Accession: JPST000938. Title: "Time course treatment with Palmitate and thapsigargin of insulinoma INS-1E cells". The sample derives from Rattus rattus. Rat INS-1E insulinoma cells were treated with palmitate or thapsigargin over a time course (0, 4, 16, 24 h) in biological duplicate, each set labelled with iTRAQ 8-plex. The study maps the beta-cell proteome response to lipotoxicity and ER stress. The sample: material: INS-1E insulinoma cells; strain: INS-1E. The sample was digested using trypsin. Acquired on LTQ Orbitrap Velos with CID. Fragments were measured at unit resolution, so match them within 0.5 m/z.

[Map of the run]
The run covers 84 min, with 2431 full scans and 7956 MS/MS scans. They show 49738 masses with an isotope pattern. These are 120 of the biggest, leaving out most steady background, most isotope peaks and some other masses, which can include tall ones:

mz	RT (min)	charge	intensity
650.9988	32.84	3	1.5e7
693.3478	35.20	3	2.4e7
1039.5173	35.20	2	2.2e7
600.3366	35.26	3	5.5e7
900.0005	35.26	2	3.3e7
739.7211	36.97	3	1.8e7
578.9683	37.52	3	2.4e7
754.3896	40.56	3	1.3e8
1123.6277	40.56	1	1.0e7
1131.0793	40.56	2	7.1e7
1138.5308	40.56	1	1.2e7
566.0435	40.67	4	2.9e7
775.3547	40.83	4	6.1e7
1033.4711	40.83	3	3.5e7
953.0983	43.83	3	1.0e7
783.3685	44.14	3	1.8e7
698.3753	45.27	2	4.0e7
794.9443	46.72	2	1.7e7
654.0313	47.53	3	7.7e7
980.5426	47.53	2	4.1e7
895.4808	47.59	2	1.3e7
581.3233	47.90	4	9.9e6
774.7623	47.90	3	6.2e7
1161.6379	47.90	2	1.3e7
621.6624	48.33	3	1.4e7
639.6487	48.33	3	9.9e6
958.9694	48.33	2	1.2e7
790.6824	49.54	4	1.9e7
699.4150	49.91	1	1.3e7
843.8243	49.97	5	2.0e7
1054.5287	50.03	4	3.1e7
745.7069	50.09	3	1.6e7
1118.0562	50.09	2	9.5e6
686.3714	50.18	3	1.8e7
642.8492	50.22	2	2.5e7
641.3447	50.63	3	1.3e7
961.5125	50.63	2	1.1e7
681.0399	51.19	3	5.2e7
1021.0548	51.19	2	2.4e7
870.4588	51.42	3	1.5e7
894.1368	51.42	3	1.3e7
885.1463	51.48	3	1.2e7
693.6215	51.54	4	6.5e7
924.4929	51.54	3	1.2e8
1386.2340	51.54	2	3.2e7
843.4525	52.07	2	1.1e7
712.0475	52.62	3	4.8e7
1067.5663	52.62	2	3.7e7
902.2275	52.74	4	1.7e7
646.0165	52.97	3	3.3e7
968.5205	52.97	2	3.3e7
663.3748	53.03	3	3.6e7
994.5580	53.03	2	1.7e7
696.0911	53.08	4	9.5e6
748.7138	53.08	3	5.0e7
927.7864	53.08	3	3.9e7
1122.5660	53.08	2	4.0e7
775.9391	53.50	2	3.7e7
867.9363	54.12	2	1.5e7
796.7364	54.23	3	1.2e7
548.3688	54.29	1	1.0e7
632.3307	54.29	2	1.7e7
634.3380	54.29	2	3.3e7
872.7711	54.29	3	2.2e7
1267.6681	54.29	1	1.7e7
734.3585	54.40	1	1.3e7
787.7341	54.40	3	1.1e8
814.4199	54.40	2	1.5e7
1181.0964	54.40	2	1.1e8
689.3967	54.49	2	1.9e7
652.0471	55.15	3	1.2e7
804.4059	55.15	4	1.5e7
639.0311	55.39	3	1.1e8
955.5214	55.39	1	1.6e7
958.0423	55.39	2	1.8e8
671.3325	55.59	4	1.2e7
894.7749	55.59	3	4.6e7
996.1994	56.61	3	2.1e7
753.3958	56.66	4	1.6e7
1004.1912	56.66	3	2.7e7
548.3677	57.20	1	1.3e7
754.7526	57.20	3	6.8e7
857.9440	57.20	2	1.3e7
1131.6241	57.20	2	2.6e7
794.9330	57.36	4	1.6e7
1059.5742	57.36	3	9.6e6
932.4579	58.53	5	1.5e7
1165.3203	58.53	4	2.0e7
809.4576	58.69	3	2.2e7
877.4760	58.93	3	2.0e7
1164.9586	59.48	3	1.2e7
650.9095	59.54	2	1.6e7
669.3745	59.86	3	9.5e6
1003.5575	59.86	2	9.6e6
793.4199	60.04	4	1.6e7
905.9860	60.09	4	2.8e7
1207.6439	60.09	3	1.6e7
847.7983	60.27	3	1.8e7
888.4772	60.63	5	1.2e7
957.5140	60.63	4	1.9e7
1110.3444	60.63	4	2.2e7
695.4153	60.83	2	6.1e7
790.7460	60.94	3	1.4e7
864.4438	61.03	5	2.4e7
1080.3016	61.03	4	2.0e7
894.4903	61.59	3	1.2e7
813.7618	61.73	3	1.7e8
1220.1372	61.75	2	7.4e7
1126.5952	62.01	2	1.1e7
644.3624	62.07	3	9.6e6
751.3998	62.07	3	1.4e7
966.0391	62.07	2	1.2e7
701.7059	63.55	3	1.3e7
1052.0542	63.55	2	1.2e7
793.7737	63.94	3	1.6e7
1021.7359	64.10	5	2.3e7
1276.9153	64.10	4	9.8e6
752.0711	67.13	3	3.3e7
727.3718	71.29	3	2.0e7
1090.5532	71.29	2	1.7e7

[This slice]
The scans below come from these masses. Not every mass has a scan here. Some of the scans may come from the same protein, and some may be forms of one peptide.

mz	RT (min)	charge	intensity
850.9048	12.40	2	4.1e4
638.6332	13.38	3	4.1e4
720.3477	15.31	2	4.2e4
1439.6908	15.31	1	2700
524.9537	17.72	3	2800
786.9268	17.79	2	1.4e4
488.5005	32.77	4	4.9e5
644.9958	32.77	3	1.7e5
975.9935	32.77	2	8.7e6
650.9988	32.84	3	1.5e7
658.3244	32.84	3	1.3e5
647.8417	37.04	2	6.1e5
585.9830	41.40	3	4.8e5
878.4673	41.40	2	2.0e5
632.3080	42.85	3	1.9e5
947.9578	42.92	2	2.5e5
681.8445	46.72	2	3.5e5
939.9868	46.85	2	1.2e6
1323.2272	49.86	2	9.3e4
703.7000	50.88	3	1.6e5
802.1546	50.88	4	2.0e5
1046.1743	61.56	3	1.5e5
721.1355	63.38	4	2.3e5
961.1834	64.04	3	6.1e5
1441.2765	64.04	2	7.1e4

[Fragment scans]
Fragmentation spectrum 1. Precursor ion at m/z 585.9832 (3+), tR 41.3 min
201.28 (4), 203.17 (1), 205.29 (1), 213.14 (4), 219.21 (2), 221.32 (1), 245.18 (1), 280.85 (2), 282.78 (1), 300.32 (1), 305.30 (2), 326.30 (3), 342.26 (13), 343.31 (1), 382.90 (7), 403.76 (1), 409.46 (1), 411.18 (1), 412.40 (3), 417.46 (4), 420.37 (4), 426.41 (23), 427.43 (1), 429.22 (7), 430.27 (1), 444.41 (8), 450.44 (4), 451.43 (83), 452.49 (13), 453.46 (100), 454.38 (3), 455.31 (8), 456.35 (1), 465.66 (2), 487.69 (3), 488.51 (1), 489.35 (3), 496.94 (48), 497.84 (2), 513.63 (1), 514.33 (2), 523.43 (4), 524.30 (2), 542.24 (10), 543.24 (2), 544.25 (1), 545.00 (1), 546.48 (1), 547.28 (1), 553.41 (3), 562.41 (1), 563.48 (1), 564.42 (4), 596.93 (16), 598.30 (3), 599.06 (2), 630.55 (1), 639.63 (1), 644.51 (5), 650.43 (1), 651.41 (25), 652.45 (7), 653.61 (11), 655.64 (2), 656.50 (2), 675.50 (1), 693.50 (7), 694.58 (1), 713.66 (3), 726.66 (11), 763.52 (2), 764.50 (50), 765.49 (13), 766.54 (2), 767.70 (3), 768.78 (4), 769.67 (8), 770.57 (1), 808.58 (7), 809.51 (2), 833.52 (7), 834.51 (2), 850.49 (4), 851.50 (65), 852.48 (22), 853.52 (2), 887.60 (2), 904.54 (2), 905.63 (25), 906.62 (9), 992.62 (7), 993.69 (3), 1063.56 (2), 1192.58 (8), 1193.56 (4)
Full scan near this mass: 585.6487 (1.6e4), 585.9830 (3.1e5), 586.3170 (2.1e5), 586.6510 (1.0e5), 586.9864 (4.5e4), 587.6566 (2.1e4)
Ions assigned:
451.43,y1 +K(itraq8)
564.42,y2 +L
693.50,y3 +E
808.58,y4 +D
905.63,y5 +P
453.46,y5(2+)
992.62,y6 +S
496.94,y6(2+)
553.41,y7(2+) +L
420.37,b1 +(itraq8)-D
651.41,b3 +C(cam)A
764.50,b4 +L
851.50,b5 +S
426.41,b5(2+)
1192.58,b8 +PDE
596.93,b8(2+)
653.61,b9(2+) +L
887.60,y5-18
833.52,b5-18
523.43,b7-18(2+)
644.51,b9-18(2+)
452.49,y1 M+1
652.45,b3 M+1
694.58,y3 M+1
765.49,b4 M+1
809.51,y4 M+1
834.51,b5-18 M+1
852.48,b5 M+1
906.62,y5 M+1
993.69,y6 M+1
1193.56,b8 M+1
Assignment: (itraq8)-DC(cam)ALSPDELK(itraq8) (99%)
Protein: Mitochondrial Rho GTPase (Rhot1, A1L1L6, Rattus norvegicus)

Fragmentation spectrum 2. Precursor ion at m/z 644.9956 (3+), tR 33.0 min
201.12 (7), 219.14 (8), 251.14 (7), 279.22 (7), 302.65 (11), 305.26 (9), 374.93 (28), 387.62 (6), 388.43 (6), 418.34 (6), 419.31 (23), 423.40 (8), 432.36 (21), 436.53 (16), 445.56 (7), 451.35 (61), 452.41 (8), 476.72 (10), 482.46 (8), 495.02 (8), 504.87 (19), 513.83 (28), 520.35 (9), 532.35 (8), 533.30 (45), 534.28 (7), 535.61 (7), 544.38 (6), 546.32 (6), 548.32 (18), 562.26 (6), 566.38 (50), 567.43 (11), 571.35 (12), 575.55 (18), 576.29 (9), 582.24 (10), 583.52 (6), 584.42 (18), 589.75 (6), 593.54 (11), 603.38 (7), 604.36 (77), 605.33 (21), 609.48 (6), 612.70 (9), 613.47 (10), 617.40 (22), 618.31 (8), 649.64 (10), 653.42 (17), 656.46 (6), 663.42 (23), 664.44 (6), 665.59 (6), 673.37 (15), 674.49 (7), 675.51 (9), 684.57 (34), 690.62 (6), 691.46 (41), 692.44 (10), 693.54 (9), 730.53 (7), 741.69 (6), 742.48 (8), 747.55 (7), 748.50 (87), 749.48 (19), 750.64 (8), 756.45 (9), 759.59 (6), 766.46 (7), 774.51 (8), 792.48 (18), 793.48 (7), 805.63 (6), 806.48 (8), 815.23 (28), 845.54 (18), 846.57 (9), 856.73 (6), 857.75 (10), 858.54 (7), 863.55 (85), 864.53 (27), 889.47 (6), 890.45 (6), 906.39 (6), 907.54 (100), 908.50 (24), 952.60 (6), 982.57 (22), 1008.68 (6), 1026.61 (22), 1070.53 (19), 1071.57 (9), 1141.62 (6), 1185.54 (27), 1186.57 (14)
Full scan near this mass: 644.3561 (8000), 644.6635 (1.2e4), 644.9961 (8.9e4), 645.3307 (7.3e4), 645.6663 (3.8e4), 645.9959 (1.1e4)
Ions assigned:
451.35,y1 +K(itraq8)
566.38,y2 +D
748.50,y4 +LS(-h2o)
374.93,y4(2+)
863.55,y5 +D
432.36,y5(2+)
1026.61,y6 +Y
513.83,y6(2+)
1141.62,y7 +D
571.35,y7(2+)
665.59,y9(2+) +ST
419.31,b1 +(itraq8)-N
533.30,b2 +N
604.36,b3 +A
691.46,b4 +S
792.48,b5 +T
907.54,b6 +D
1070.53,b7 +Y
1185.54,b8 +D
593.54,b8(2+)
684.57,b10(2+) +LS(-h2o)
617.40,y3-18
730.53,y4-18
845.54,y5-18
673.37,b4-18
774.51,b5-18
889.47,b6-18
890.45,b6-17
584.42,b8-18(2+)
675.51,b10-18(2+)
576.29,a3
663.42,a4
452.41,y1 M+1
534.28,b2 M+1
567.43,y2 M+1
605.33,b3 M+1
618.31,y3-18 M+1
674.49,b4-18 M+1
692.44,b4 M+1
749.48,y4 M+1
793.48,b5 M+1
846.57,y5-18 M+1
864.53,y5 M+1
908.50,b6 M+1
1071.57,b7 M+1
1186.57,b8 M+1
Assignment: (itraq8)-NNASTDYDLS(-h2o)DK(itraq8) (70%) / (itraq8)-NNASTDYDLSD(-h2o)K(itraq8) (10%)
Too few site-determining ions to place the modification firmly.
Protein: Large ribosomal subunit protein uL3 (Rpl3, P21531, Rattus norvegicus)

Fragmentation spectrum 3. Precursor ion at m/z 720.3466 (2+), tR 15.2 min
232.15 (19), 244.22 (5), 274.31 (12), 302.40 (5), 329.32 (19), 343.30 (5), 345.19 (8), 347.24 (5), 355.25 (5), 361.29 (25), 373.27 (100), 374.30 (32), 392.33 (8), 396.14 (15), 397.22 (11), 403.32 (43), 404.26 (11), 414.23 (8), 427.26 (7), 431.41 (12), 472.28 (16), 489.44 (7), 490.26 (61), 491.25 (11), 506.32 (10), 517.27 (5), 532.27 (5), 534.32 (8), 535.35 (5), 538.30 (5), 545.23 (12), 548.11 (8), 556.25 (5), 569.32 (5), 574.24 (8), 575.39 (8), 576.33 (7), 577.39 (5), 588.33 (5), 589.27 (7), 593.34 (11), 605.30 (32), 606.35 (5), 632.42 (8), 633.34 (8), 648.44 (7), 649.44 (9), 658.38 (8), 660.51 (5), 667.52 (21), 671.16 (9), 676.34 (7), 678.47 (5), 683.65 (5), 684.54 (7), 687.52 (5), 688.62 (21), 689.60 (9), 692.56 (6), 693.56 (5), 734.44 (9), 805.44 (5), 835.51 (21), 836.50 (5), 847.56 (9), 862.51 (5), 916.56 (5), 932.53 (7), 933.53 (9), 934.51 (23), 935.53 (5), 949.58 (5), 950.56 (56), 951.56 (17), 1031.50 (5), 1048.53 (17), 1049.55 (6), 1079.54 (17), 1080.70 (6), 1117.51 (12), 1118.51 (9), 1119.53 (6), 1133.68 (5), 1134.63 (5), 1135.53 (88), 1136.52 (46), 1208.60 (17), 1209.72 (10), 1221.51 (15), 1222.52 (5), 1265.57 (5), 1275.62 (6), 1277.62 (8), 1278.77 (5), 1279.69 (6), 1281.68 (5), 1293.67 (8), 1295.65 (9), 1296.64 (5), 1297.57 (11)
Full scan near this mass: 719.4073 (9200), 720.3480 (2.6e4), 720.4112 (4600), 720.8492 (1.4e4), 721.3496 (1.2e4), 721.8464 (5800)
Ions assigned:
232.15,y2 +GR
361.29,y3 +E
490.26,y4 +E
605.30,y5 +D
734.44,y6 +E
847.56,y7 +L
934.51,y8 +S
1048.53,y9 +N
392.33,b1 +(itraq8)-S
506.32,b2 +N
593.34,b3 +S
835.51,b5 +LE
950.56,b6 +D
1079.54,b7 +E
1208.60,b8 +E
1265.57,b9 +G
343.30,y3-18
472.28,y4-18
588.33,y5-17
1031.50,y9-17
489.44,b2-17
932.53,b6-18
933.53,b6-17
678.47,a4
491.25,y4 M+1
606.35,y5 M+1
836.50,b5 M+1
935.53,y8 M+1
951.56,b6 M+1
1049.55,y9 M+1
1080.70,b7 M+1
1209.72,b8 M+1
Assignment: (itraq8)-SNSLEDEEGR (99%)
Protein: Trafficking protein particle complex subunit 8 (Trappc8, F1M9W9, Rattus norvegicus)

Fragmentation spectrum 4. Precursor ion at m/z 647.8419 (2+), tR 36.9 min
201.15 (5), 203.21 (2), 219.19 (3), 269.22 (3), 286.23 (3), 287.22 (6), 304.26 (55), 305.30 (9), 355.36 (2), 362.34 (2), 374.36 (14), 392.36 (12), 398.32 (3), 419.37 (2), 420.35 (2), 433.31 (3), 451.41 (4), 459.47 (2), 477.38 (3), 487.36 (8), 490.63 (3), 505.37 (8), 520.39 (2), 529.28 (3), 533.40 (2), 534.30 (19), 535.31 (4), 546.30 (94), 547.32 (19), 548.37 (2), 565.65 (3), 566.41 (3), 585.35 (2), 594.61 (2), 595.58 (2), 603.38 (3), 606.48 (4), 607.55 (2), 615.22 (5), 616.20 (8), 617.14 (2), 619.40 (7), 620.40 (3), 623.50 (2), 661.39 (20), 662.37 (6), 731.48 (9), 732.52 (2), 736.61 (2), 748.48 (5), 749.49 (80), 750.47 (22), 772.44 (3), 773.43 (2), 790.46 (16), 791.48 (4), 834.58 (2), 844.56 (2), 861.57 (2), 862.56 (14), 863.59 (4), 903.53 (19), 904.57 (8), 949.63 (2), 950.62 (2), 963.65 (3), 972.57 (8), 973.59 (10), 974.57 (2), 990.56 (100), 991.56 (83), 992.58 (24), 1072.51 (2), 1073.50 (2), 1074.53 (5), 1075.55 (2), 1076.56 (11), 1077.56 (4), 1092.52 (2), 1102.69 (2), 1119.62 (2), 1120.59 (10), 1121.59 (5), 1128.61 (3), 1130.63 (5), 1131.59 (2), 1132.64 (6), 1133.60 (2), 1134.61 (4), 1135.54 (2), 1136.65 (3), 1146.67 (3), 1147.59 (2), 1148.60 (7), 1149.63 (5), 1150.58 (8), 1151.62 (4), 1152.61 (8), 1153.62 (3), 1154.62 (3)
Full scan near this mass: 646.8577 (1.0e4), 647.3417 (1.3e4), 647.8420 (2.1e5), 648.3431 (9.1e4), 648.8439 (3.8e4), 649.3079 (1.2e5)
Ions assigned:
304.26,y2 +ER
433.31,y3 +E
546.30,y4 +I
661.39,y5 +D
790.46,y6 +E
903.53,y7 +I
392.36,b1 +(itraq8)-S
505.37,b2 +I
749.49,b4 +ED
862.56,b5 +I
1120.59,b7 +EE
286.23,y2-18
287.22,y2-17
772.44,y6-18
487.36,b2-18
731.48,b4-18
844.56,b5-18
973.59,b6-18
477.38,a2
606.48,a3
963.65,a6
547.32,y4 M+1
662.37,y5 M+1
732.52,b4-18 M+1
750.47,b4 M+1
791.48,y6 M+1
863.59,b5 M+1
904.57,y7 M+1
974.57,b6-18 M+1
1121.59,b7 M+1
Assignment: (itraq8)-SIEDIEER (99%)
Protein: Spectrin repeat containing nuclear envelope protein 1 (Syne1, A0ABK0LEP2, Rattus norvegicus)

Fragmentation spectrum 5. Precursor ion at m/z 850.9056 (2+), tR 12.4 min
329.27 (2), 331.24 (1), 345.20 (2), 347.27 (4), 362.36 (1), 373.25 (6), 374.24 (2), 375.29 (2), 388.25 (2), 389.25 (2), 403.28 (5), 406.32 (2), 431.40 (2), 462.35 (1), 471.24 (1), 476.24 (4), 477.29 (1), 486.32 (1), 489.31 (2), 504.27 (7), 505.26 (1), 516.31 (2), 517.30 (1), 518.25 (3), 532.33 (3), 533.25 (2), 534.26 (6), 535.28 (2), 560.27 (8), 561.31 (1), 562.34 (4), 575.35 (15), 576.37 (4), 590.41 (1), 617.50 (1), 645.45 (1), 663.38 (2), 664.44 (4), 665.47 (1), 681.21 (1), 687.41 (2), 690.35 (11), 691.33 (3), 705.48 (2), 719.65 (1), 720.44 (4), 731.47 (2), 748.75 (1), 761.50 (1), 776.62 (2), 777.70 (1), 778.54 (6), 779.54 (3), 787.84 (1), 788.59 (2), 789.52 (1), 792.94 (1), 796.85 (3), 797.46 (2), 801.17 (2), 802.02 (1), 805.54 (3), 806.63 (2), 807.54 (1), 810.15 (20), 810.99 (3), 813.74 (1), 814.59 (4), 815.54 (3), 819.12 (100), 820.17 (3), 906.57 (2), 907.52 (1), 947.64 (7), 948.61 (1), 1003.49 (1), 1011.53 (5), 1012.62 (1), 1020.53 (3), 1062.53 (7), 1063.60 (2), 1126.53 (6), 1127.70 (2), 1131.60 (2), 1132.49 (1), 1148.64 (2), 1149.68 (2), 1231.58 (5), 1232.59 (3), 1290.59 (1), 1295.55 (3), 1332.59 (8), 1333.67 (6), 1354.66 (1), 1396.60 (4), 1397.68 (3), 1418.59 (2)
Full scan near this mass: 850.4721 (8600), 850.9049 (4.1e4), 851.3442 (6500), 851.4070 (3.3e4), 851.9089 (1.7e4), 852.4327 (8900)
Ions assigned:
347.27,y3 +TAR
476.24,y4 +E
575.35,y5 +V
690.35,y6 +D
805.54,y7 +N(deam)
403.28,y7(2+)
1020.53,y9 +NT
1295.55,y11 +M(ox)Q
406.32,b1 +(itraq8)-T
1011.53,b6
1126.53,b7 +D
329.27,y3-18
663.38,b3-18
664.44,b3-17
778.54,b4-17
477.29,y4 M+1
576.37,y5 M+1
665.47,b3-17 M+1
691.33,y6 M+1
779.54,b4-17 M+1
1012.62,b6 M+1
1127.70,b7 M+1
Assignment: (itraq8)-TM(ox)QNTN(deam)DVETAR (95%)
Protein: Catenin beta-1 (Ctnnb1, Q9WU82, Rattus norvegicus)

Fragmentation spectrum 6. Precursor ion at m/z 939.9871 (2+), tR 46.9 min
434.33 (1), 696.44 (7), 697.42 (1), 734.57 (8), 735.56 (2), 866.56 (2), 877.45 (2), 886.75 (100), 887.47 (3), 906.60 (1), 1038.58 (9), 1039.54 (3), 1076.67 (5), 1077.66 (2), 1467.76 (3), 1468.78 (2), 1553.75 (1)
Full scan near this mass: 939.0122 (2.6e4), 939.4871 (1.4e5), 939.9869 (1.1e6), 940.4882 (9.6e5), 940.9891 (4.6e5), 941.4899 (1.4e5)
Ions assigned:
696.44,b3 +(itraq8)-FED
434.33,y1-17
Assignment: (itraq8)-FEDATVQSDMK(itraq8) (60%)
Protein: Heat shock-related 70 kDa protein 2 (Hspa2, P14659, Rattus norvegicus), if the peptide is right

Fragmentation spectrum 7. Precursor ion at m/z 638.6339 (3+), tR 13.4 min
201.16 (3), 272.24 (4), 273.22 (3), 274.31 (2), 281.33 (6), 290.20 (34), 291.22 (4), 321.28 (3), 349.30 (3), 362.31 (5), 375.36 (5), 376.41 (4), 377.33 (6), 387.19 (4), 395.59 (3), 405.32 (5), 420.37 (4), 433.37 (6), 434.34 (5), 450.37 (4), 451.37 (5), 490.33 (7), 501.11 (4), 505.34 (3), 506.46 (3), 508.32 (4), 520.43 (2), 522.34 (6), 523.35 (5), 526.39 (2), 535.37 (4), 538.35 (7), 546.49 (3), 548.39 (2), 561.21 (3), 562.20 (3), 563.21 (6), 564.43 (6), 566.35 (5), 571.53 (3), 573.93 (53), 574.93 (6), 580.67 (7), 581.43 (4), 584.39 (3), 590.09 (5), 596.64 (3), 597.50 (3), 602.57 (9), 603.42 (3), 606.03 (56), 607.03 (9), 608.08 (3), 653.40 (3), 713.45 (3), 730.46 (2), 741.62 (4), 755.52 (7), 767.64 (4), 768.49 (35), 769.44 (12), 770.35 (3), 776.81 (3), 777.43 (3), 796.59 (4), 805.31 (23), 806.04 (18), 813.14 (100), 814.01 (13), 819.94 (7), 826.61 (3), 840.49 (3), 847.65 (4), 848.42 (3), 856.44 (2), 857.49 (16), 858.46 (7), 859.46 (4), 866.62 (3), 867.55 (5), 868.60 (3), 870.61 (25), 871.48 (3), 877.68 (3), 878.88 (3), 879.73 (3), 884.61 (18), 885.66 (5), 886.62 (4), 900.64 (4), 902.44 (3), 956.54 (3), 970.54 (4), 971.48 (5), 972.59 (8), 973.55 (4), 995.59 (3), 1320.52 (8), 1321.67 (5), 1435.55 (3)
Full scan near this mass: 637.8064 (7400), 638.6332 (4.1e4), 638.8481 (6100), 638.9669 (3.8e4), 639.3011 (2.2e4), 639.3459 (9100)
Ions assigned:
290.20,y2 +DR
561.21,y4 +RD
573.93,y9(2+)
362.31,b1 +(itraq8)-G
433.37,b2 +A
490.33,b3 +G
653.40,b4 +Y
768.49,b5 +D
867.55,b6 +V
995.59,b7 +Q
813.14,b12(2+)
870.61,b13(2+) +D
769.44,b5 M+1
868.60,b6 M+1
Assignment: (itraq8)-GAGYDVQENDRDDR (99%)
Protein: Spectrin repeat containing nuclear envelope protein 1 (Syne1, A0ABK0LEP2, Rattus norvegicus)

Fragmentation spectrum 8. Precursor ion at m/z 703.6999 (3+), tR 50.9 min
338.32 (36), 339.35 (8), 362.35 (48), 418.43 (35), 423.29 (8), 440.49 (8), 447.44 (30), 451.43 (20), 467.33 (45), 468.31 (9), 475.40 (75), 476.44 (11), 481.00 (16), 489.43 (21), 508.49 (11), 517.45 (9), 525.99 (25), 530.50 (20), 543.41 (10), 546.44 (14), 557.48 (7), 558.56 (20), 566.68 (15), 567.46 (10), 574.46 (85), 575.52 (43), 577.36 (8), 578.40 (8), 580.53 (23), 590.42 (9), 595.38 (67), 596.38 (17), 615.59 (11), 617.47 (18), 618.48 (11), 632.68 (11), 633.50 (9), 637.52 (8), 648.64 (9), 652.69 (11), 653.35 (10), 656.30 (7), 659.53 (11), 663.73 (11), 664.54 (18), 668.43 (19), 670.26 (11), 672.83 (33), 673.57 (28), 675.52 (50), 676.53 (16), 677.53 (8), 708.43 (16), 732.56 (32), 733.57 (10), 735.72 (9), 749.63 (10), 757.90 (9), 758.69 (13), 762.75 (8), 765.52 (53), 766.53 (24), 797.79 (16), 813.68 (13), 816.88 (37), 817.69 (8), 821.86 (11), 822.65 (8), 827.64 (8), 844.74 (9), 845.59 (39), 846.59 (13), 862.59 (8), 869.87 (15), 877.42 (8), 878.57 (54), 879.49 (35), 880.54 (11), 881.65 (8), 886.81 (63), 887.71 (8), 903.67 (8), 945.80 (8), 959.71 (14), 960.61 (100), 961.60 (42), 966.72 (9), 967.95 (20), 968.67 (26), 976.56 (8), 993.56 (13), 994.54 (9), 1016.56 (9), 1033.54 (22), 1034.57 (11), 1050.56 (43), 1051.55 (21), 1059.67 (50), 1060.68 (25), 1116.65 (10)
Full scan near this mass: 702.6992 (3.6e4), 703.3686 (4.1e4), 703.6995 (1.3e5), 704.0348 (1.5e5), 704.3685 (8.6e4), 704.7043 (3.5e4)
Ions assigned:
338.32,y2 +YR
467.33,y3 +E
595.38,y4 +Q
708.43,y5 +L
765.52,y6 +G
879.49,y7 +N
440.49,y7(2+)
993.56,y8 +N
1050.56,y9 +G
525.99,y9(2+)
418.43,b1 +(itraq8)-L
489.43,b2 +A
617.47,b3 +Q
732.56,b4 +D
845.59,b5 +L
960.61,b6 +D
1059.67,b7 +V
1116.65,b8 +G
672.83,b10(2+) +NN
886.81,b14(2+)
577.36,y4-18
862.59,y7-17
976.56,y8-17
468.31,y3 M+1
596.38,y4 M+1
733.57,b4 M+1
766.53,y6 M+1
880.54,y7 M+1
961.60,b6 M+1
994.54,y8 M+1
1051.55,y9 M+1
1060.68,b7 M+1
Assignment: (itraq8)-LAQDLDVGNNGLQEYR (99%)
Protein: RCG49486 (Pcdhb9, A6J365, Rattus norvegicus)

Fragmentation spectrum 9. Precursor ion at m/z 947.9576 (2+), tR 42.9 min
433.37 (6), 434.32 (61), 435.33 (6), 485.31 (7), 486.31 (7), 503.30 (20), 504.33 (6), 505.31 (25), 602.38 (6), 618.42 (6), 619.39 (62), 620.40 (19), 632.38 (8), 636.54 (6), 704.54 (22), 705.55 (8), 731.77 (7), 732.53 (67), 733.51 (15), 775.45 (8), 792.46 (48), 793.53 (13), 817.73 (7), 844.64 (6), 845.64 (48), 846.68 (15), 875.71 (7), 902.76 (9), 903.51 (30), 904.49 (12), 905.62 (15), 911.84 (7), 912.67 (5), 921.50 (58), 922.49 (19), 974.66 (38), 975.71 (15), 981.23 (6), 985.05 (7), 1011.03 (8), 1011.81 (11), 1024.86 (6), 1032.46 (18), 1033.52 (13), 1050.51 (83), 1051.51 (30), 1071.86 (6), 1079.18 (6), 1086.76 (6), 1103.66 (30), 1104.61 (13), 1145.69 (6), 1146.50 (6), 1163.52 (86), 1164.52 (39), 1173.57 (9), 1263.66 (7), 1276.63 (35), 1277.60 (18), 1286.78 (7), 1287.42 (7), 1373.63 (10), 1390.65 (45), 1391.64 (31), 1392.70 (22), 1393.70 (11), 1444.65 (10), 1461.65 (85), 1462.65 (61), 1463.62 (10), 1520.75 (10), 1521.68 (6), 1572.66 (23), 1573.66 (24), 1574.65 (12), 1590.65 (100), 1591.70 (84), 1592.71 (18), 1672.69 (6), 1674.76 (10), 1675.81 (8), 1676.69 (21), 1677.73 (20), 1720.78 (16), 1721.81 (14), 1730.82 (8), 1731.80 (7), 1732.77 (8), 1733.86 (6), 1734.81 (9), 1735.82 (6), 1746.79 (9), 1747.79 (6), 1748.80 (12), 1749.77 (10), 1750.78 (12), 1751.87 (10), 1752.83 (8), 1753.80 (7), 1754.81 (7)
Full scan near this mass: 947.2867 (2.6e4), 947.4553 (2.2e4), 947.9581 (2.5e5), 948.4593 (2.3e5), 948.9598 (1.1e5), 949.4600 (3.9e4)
Ions assigned:
503.30,y4
632.38,y5 +E
792.46,y6 +C(cam)
921.50,y7 +E
1050.51,y8 +E
1163.52,y9 +L
1276.63,y10 +L
1390.65,y11 +N
1461.65,y12 +A
434.32,b1 +(itraq8)-E
505.31,b2 +A
619.39,b3 +N
732.53,b4 +L
845.64,b5 +L
974.66,b6 +E
1103.66,b7 +E
1263.66,b8 +C(cam)
1520.75,b10 +EQ
1720.78,b12 +AE
485.31,y4-18
486.31,y4-17
775.45,y6-17
903.51,y7-18
1032.46,y8-18
1145.69,y9-18
1146.50,y9-17
1373.63,y11-17
1444.65,y12-17
602.38,b3-17
1086.76,b7-17
704.54,a4
435.33,b1 M+1
504.33,y4 M+1
620.40,b3 M+1
733.51,b4 M+1
793.53,y6 M+1
846.68,b5 M+1
904.49,y7-18 M+1
922.49,y7 M+1
975.71,b6 M+1
1033.52,y8-18 M+1
1051.51,y8 M+1
1104.61,b7 M+1
1164.52,y9 M+1
1277.60,y10 M+1
1391.64,y11 M+1
1462.65,y12 M+1
1521.68,b10 M+1
1721.81,b12 M+1
Assignment: (itraq8)-EANLLEEC(cam)EQAER (99%)
Protein: ERO1-like protein alpha (Ero1a, Q8R4A1, Rattus norvegicus)

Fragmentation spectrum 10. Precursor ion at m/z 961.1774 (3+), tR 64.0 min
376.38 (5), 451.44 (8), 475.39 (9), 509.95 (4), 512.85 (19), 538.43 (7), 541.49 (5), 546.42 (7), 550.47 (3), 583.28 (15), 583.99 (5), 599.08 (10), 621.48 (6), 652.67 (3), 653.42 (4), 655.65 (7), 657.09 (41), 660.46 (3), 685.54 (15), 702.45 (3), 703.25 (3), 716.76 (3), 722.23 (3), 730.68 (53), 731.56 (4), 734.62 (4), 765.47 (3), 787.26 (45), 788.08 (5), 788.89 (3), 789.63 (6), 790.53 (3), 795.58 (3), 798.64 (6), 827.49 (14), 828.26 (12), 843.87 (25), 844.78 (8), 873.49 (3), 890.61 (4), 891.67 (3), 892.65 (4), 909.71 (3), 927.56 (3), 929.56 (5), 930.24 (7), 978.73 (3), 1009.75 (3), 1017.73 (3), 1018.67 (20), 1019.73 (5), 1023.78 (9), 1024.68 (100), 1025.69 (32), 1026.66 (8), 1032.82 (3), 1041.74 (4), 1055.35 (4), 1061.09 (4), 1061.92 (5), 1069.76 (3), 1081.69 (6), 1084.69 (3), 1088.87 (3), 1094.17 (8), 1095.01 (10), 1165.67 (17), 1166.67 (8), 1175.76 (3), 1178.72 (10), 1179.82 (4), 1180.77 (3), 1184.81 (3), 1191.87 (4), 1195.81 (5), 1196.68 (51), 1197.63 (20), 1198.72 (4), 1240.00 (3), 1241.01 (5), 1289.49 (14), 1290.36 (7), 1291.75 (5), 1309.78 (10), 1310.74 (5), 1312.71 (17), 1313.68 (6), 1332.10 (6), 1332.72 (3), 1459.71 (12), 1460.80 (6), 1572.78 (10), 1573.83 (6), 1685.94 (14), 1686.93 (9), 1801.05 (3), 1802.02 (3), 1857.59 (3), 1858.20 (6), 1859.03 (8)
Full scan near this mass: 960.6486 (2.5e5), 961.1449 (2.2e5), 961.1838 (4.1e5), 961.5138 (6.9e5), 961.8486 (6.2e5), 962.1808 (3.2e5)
Ions assigned:
451.44,y1 +K(itraq8)
538.43,y2 +S
685.54,y3 +M(ox)
798.64,y4 +I
927.56,y5 +E
1024.68,y6 +P
512.85,y6(2+)
1081.69,y7 +G
1196.68,y8 +N(deam)
599.08,y8(2+)
1309.78,y9 +I
376.38,b1 +(itraq8)-A
475.39,b2 +V
546.42,b3 +A
660.46,b4 +N
789.63,b5 +E
890.61,b6 +T
1018.67,b8 +GA
1165.67,b9 +F
583.28,b9(2+)
1312.71,b10 +F
657.09,b10(2+)
1459.71,b11 +F
730.68,b11(2+)
1572.78,b12 +L
787.26,b12(2+)
1685.94,b13 +I
843.87,b13(2+)
1801.05,b14 +N(deam)
1858.20,b15 +G
1178.72,y8-18
1291.75,y9-18
873.49,b6-17
790.53,b5 M+1
1019.73,b8 M+1
1025.69,y6 M+1
1166.67,b9 M+1
1179.82,y8-18 M+1
1197.63,y8 M+1
1310.74,y9 M+1
1313.68,b10 M+1
1460.80,b11 M+1
1573.83,b12 M+1
1686.93,b13 M+1
1802.02,b14 M+1
1859.03,b15 M+1
Assignment: (itraq8)-AVANETGAFFFLIN(deam)GPEIM(ox)SK(itraq8) (98%)
Protein: Transitional endoplasmic reticulum ATPase (Vcp, P46462, Rattus norvegicus)

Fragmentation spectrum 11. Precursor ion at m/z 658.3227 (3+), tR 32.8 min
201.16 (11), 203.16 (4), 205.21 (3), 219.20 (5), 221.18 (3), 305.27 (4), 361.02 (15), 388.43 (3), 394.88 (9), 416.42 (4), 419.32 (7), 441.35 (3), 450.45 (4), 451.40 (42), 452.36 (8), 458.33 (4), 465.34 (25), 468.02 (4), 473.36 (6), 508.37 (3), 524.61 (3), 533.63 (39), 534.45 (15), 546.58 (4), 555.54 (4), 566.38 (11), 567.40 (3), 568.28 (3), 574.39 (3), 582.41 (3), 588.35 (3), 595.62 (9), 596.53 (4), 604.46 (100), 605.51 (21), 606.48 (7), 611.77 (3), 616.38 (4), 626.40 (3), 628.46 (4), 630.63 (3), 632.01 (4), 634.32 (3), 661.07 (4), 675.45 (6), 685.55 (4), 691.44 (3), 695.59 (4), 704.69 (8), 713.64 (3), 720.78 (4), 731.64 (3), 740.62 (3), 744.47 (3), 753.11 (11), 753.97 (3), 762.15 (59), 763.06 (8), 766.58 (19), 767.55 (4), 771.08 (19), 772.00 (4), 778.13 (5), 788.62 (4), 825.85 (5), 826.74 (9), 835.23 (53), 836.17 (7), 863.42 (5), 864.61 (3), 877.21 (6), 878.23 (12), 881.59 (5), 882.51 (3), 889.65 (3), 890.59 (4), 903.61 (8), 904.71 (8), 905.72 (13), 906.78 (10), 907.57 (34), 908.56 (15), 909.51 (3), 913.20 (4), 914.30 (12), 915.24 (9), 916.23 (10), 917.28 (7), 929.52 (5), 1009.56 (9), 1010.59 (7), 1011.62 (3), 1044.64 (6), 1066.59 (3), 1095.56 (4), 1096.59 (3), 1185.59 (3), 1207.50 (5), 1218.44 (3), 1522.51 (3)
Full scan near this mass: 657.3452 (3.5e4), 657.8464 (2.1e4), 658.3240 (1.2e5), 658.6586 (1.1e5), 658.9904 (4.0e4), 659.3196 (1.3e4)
Ions assigned: nothing assigned
Assignment: no peptide assigned

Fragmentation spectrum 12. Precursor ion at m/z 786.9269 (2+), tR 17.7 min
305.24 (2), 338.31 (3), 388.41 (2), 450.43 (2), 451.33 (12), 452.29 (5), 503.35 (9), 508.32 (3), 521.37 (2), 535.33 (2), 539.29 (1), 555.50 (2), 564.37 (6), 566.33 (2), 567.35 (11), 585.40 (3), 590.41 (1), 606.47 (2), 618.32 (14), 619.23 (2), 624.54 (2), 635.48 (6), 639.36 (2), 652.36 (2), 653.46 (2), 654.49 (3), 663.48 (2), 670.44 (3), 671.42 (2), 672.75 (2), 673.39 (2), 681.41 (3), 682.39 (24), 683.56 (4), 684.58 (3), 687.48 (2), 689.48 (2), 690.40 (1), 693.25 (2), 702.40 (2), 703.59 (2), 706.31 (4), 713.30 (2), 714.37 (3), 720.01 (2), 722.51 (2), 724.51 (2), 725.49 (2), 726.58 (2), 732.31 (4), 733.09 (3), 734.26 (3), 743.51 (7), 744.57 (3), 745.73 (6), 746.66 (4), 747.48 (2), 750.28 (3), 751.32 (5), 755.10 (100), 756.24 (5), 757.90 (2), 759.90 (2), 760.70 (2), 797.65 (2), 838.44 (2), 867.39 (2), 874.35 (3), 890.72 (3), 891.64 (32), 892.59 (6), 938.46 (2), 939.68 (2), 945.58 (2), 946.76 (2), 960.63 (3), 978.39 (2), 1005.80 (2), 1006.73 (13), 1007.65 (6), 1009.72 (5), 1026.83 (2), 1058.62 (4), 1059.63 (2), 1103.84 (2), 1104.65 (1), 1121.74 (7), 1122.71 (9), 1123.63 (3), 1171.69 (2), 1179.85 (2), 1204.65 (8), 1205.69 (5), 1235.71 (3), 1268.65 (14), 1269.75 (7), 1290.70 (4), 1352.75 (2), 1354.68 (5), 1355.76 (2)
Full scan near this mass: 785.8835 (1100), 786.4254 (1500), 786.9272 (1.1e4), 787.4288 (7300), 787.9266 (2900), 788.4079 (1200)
Ions assigned:
451.33,y1 +K(itraq8)
564.37,y2 +I
635.48,y3 +A
891.64,y6 +NAA
1006.73,y7 +N(deam)
1121.74,y8 +D
567.35,b2 +(itraq8)-M(ox)D
682.39,b3 +N(deam)
867.39,b5 +NA
938.46,b6 +A
1009.72,b7 +A
1122.71,b8 +I
618.32,y3-17
654.49,a3
619.23,y3-17 M+1
683.56,b3 M+1
892.59,y6 M+1
1007.65,y7 M+1
1123.63,b8 M+1
Assignment: (itraq8)-M(ox)DN(deam)NAAAIK(itraq8) (90%) / (itraq8)-M(ox)DNN(deam)AAAIK(itraq8) (10%)
Too few site-determining ions to place the modification firmly.
Protein: Ubiquitin-protein ligase E3A (Ube3a, A0ABK0L068, Rattus norvegicus)

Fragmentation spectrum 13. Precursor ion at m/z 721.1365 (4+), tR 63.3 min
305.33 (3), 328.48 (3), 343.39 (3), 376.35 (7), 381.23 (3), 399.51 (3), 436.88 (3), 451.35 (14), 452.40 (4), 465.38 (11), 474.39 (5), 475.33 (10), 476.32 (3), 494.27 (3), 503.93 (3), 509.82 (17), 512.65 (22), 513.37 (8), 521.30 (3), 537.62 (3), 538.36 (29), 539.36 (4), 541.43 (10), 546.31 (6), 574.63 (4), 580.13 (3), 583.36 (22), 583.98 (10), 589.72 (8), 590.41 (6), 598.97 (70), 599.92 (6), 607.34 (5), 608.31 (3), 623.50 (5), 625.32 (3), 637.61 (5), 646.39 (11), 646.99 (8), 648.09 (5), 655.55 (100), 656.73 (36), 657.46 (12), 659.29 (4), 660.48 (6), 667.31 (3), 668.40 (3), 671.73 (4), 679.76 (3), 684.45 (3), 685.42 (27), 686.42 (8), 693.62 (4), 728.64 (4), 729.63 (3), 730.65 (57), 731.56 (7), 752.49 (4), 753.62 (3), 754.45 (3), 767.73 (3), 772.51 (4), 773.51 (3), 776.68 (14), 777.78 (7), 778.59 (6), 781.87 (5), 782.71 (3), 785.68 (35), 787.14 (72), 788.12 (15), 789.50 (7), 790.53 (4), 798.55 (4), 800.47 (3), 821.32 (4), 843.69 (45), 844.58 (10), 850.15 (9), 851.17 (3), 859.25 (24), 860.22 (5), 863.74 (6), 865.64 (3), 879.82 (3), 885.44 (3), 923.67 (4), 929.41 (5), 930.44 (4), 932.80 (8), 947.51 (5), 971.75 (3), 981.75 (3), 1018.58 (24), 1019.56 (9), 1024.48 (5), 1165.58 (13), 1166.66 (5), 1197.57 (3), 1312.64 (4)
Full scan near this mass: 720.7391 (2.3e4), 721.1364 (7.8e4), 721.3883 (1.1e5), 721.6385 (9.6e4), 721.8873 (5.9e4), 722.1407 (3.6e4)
Same neutral mass as scan 10, in a different charge state. Recurring here: that scan's b11(2+), b12(2+), b13(2+), y1, y2, y3, y4 and y8(2+).
Ions assigned:
451.35,y1 +K(itraq8)
538.36,y2 +S
685.42,y3 +M(ox)
798.55,y4 +I
541.43,y7(2+) +GPE
598.97,y8(2+) +N(deam)
655.55,y9(2+) +I
785.68,y11(2+) +FL
859.25,y12(2+) +F
376.35,b1 +(itraq8)-A
475.33,b2 +V
546.31,b3 +A
660.48,b4 +N
789.50,b5 +E
947.51,b7 +TG
1018.58,b8 +A
509.82,b8(2+)
1165.58,b9 +F
583.36,b9(2+)
1312.64,b10 +F
730.65,b11(2+) +F
787.14,b12(2+) +L
843.69,b13(2+) +I
521.30,y2-17
776.68,y11-18(2+)
850.15,y12-18(2+)
452.40,y1 M+1
476.32,b2 M+1
539.36,y2 M+1
686.42,y3 M+1
790.53,b5 M+1
1019.56,b8 M+1
1166.66,b9 M+1
Assignment: (itraq8)-AVANETGAFFFLIN(deam)GPEIM(ox)SK(itraq8) (98%)
Protein: Transitional endoplasmic reticulum ATPase (Vcp, P46462, Rattus norvegicus)

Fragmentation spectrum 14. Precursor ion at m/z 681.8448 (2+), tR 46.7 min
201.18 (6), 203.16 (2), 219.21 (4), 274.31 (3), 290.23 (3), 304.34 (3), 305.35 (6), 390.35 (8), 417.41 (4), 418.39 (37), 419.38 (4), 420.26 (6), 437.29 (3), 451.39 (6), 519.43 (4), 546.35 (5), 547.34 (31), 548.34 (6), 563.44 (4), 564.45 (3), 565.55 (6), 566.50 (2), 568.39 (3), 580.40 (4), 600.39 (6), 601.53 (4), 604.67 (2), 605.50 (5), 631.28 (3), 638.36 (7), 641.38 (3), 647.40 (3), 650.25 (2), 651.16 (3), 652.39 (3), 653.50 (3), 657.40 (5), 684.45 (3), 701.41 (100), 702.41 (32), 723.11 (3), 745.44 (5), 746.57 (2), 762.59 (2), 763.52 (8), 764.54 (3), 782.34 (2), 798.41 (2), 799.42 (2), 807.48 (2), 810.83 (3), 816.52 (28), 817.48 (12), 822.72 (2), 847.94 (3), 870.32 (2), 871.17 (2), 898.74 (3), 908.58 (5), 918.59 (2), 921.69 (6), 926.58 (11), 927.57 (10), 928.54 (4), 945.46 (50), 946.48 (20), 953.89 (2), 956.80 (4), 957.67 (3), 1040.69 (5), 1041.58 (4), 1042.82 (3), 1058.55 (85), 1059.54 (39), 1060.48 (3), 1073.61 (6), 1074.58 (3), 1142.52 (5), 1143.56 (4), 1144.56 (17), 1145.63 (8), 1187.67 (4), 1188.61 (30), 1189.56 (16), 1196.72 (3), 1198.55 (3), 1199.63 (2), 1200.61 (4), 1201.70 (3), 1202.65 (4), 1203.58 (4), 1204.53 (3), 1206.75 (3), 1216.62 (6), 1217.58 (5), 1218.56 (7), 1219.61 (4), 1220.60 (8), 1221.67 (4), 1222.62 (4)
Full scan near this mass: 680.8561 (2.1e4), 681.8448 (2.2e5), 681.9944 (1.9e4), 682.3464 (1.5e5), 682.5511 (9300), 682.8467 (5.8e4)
Ions assigned:
290.23,y2 +DR
437.29,y3 +F
600.39,y4 +Y
701.41,y5 +T
816.52,y6 +D
945.46,y7 +E
418.39,b1 +(itraq8)-L
547.34,b2 +E
763.52,b4 +DT
926.58,b5 +Y
1073.61,b6 +F
1188.61,b7 +D
420.26,y3-17
798.41,y6-18
799.42,y6-17
745.44,b4-18
908.58,b5-18
390.35,a1
519.43,a2
548.34,b2 M+1
702.41,y5 M+1
746.57,b4-18 M+1
764.54,b4 M+1
817.48,y6 M+1
946.48,y7 M+1
1074.58,b6 M+1
1189.56,b7 M+1
Assignment: (itraq8)-LEDTYFDR (99%)
Protein: Hydroxymethylglutaryl-CoA synthase, cytoplasmic (Hmgcs1, P17425, Rattus norvegicus)

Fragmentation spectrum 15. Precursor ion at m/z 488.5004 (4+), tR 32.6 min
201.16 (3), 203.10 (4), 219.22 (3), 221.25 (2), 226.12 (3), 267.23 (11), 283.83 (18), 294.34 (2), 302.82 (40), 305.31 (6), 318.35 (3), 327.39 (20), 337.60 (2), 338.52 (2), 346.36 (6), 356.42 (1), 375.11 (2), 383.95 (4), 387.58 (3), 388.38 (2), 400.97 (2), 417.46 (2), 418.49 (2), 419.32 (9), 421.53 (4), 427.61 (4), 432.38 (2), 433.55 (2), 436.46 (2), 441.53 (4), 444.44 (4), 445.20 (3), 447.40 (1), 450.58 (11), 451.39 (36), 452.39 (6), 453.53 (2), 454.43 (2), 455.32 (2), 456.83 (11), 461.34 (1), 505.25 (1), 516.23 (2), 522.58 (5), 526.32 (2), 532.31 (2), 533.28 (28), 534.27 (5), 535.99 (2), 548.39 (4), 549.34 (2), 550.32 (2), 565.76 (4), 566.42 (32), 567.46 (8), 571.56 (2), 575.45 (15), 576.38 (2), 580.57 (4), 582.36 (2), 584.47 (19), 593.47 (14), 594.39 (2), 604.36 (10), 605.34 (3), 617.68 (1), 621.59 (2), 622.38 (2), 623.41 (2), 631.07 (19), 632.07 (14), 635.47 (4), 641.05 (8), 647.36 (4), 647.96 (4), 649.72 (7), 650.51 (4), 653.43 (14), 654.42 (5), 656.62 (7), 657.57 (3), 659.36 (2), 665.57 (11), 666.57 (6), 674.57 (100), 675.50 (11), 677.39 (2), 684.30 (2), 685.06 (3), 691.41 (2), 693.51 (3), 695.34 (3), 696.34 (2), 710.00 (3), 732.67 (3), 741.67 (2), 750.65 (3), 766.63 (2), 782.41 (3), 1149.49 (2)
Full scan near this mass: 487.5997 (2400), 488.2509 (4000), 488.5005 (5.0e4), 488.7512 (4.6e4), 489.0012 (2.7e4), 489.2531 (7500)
Ions assigned:
451.39,y1 +K(itraq8)
566.42,y2 +D
283.83,y2(2+)
653.43,y3 +S
327.39,y3(2+)
580.57,y7(2+)
631.07,y8(2+) +T
674.57,y9(2+) +S
710.00,y10(2+) +A
419.32,b1 +(itraq8)-N
533.28,b2 +N
267.23,b2(2+)
604.36,b3 +A
302.82,b3(2+)
691.41,b4 +S
593.47,b8(2+)
693.51,b10(2+) +LS
548.39,y2-18
635.47,y3-18
665.57,y9-18(2+)
584.47,b8-18(2+)
641.05,b9-18(2+)
452.39,y1 M+1
534.27,b2 M+1
567.46,y2 M+1
605.34,b3 M+1
654.42,y3 M+1
Assignment: (itraq8)-NNASTDYDLSDK(itraq8) (99%)
Protein: Large ribosomal subunit protein uL3 (Rpl3, P21531, Rattus norvegicus)

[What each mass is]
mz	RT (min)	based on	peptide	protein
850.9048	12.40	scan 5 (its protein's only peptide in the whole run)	(itraq8)-TM(ox)QNTN(deam)DVETAR	Ctnnb1 (rests on one peptide)
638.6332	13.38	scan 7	(itraq8)-GAGYDVQENDRDDR	Syne1
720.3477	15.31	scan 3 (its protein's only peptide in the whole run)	(itraq8)-SNSLEDEEGR	Trappc8 (rests on one peptide)
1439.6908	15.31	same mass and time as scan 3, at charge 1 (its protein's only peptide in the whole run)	(itraq8)-SNSLEDEEGR	Trappc8 (rests on one peptide)
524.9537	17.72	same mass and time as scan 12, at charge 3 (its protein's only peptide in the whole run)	(itraq8)-M(ox)DN(deam)NAAAIK(itraq8) (site uncertain)	Ube3a (rests on one peptide)
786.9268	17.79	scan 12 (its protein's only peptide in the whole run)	(itraq8)-M(ox)DN(deam)NAAAIK(itraq8) (site uncertain)	Ube3a (rests on one peptide)
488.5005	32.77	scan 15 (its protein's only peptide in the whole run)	(itraq8)-NNASTDYDLSDK(itraq8)	Rpl3 (rests on one peptide)
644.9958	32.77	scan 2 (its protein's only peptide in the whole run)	(itraq8)-NNASTDYDLS(-h2o)DK(itraq8) (site uncertain)	Rpl3 (rests on one peptide)
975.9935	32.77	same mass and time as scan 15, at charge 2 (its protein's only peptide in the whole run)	(itraq8)-NNASTDYDLSDK(itraq8)	Rpl3 (rests on one peptide)
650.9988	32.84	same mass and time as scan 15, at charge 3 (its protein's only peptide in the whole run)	(itraq8)-NNASTDYDLSDK(itraq8)	Rpl3 (rests on one peptide)
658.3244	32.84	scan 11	unknown	-
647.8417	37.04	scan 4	(itraq8)-SIEDIEER	Syne1
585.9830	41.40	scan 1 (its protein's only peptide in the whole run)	(itraq8)-DC(cam)ALSPDELK(itraq8)	Rhot1 (rests on one peptide)
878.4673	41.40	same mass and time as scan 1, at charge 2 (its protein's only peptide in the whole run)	(itraq8)-DC(cam)ALSPDELK(itraq8)	Rhot1 (rests on one peptide)
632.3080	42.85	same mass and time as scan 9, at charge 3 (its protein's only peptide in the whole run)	(itraq8)-EANLLEEC(cam)EQAER	Ero1a (rests on one peptide)
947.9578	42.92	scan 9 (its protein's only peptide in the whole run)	(itraq8)-EANLLEEC(cam)EQAER	Ero1a (rests on one peptide)
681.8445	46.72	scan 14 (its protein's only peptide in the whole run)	(itraq8)-LEDTYFDR	Hmgcs1 (rests on one peptide)
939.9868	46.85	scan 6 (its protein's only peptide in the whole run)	(itraq8)-FEDATVQSDMK(itraq8) (uncertain)	Hspa2, if the peptide is right (rests on one peptide)
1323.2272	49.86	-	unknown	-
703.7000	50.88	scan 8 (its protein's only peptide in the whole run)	(itraq8)-LAQDLDVGNNGLQEYR	Pcdhb9 (rests on one peptide)
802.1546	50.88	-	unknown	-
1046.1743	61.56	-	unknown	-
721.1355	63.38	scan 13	(itraq8)-AVANETGAFFFLIN(deam)GPEIM(ox)SK(itraq8)	Vcp
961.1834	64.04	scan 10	(itraq8)-AVANETGAFFFLIN(deam)GPEIM(ox)SK(itraq8)	Vcp
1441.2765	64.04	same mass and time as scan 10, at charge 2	(itraq8)-AVANETGAFFFLIN(deam)GPEIM(ox)SK(itraq8)	Vcp

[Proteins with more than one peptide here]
- Scans 4 and 7: 2 peptides of Spectrin repeat containing nuclear envelope protein 1 (Syne1, A0ABK0LEP2, Rattus norvegicus). These scans cover residues 294-307 and 1981-1988 of its 8820 residues.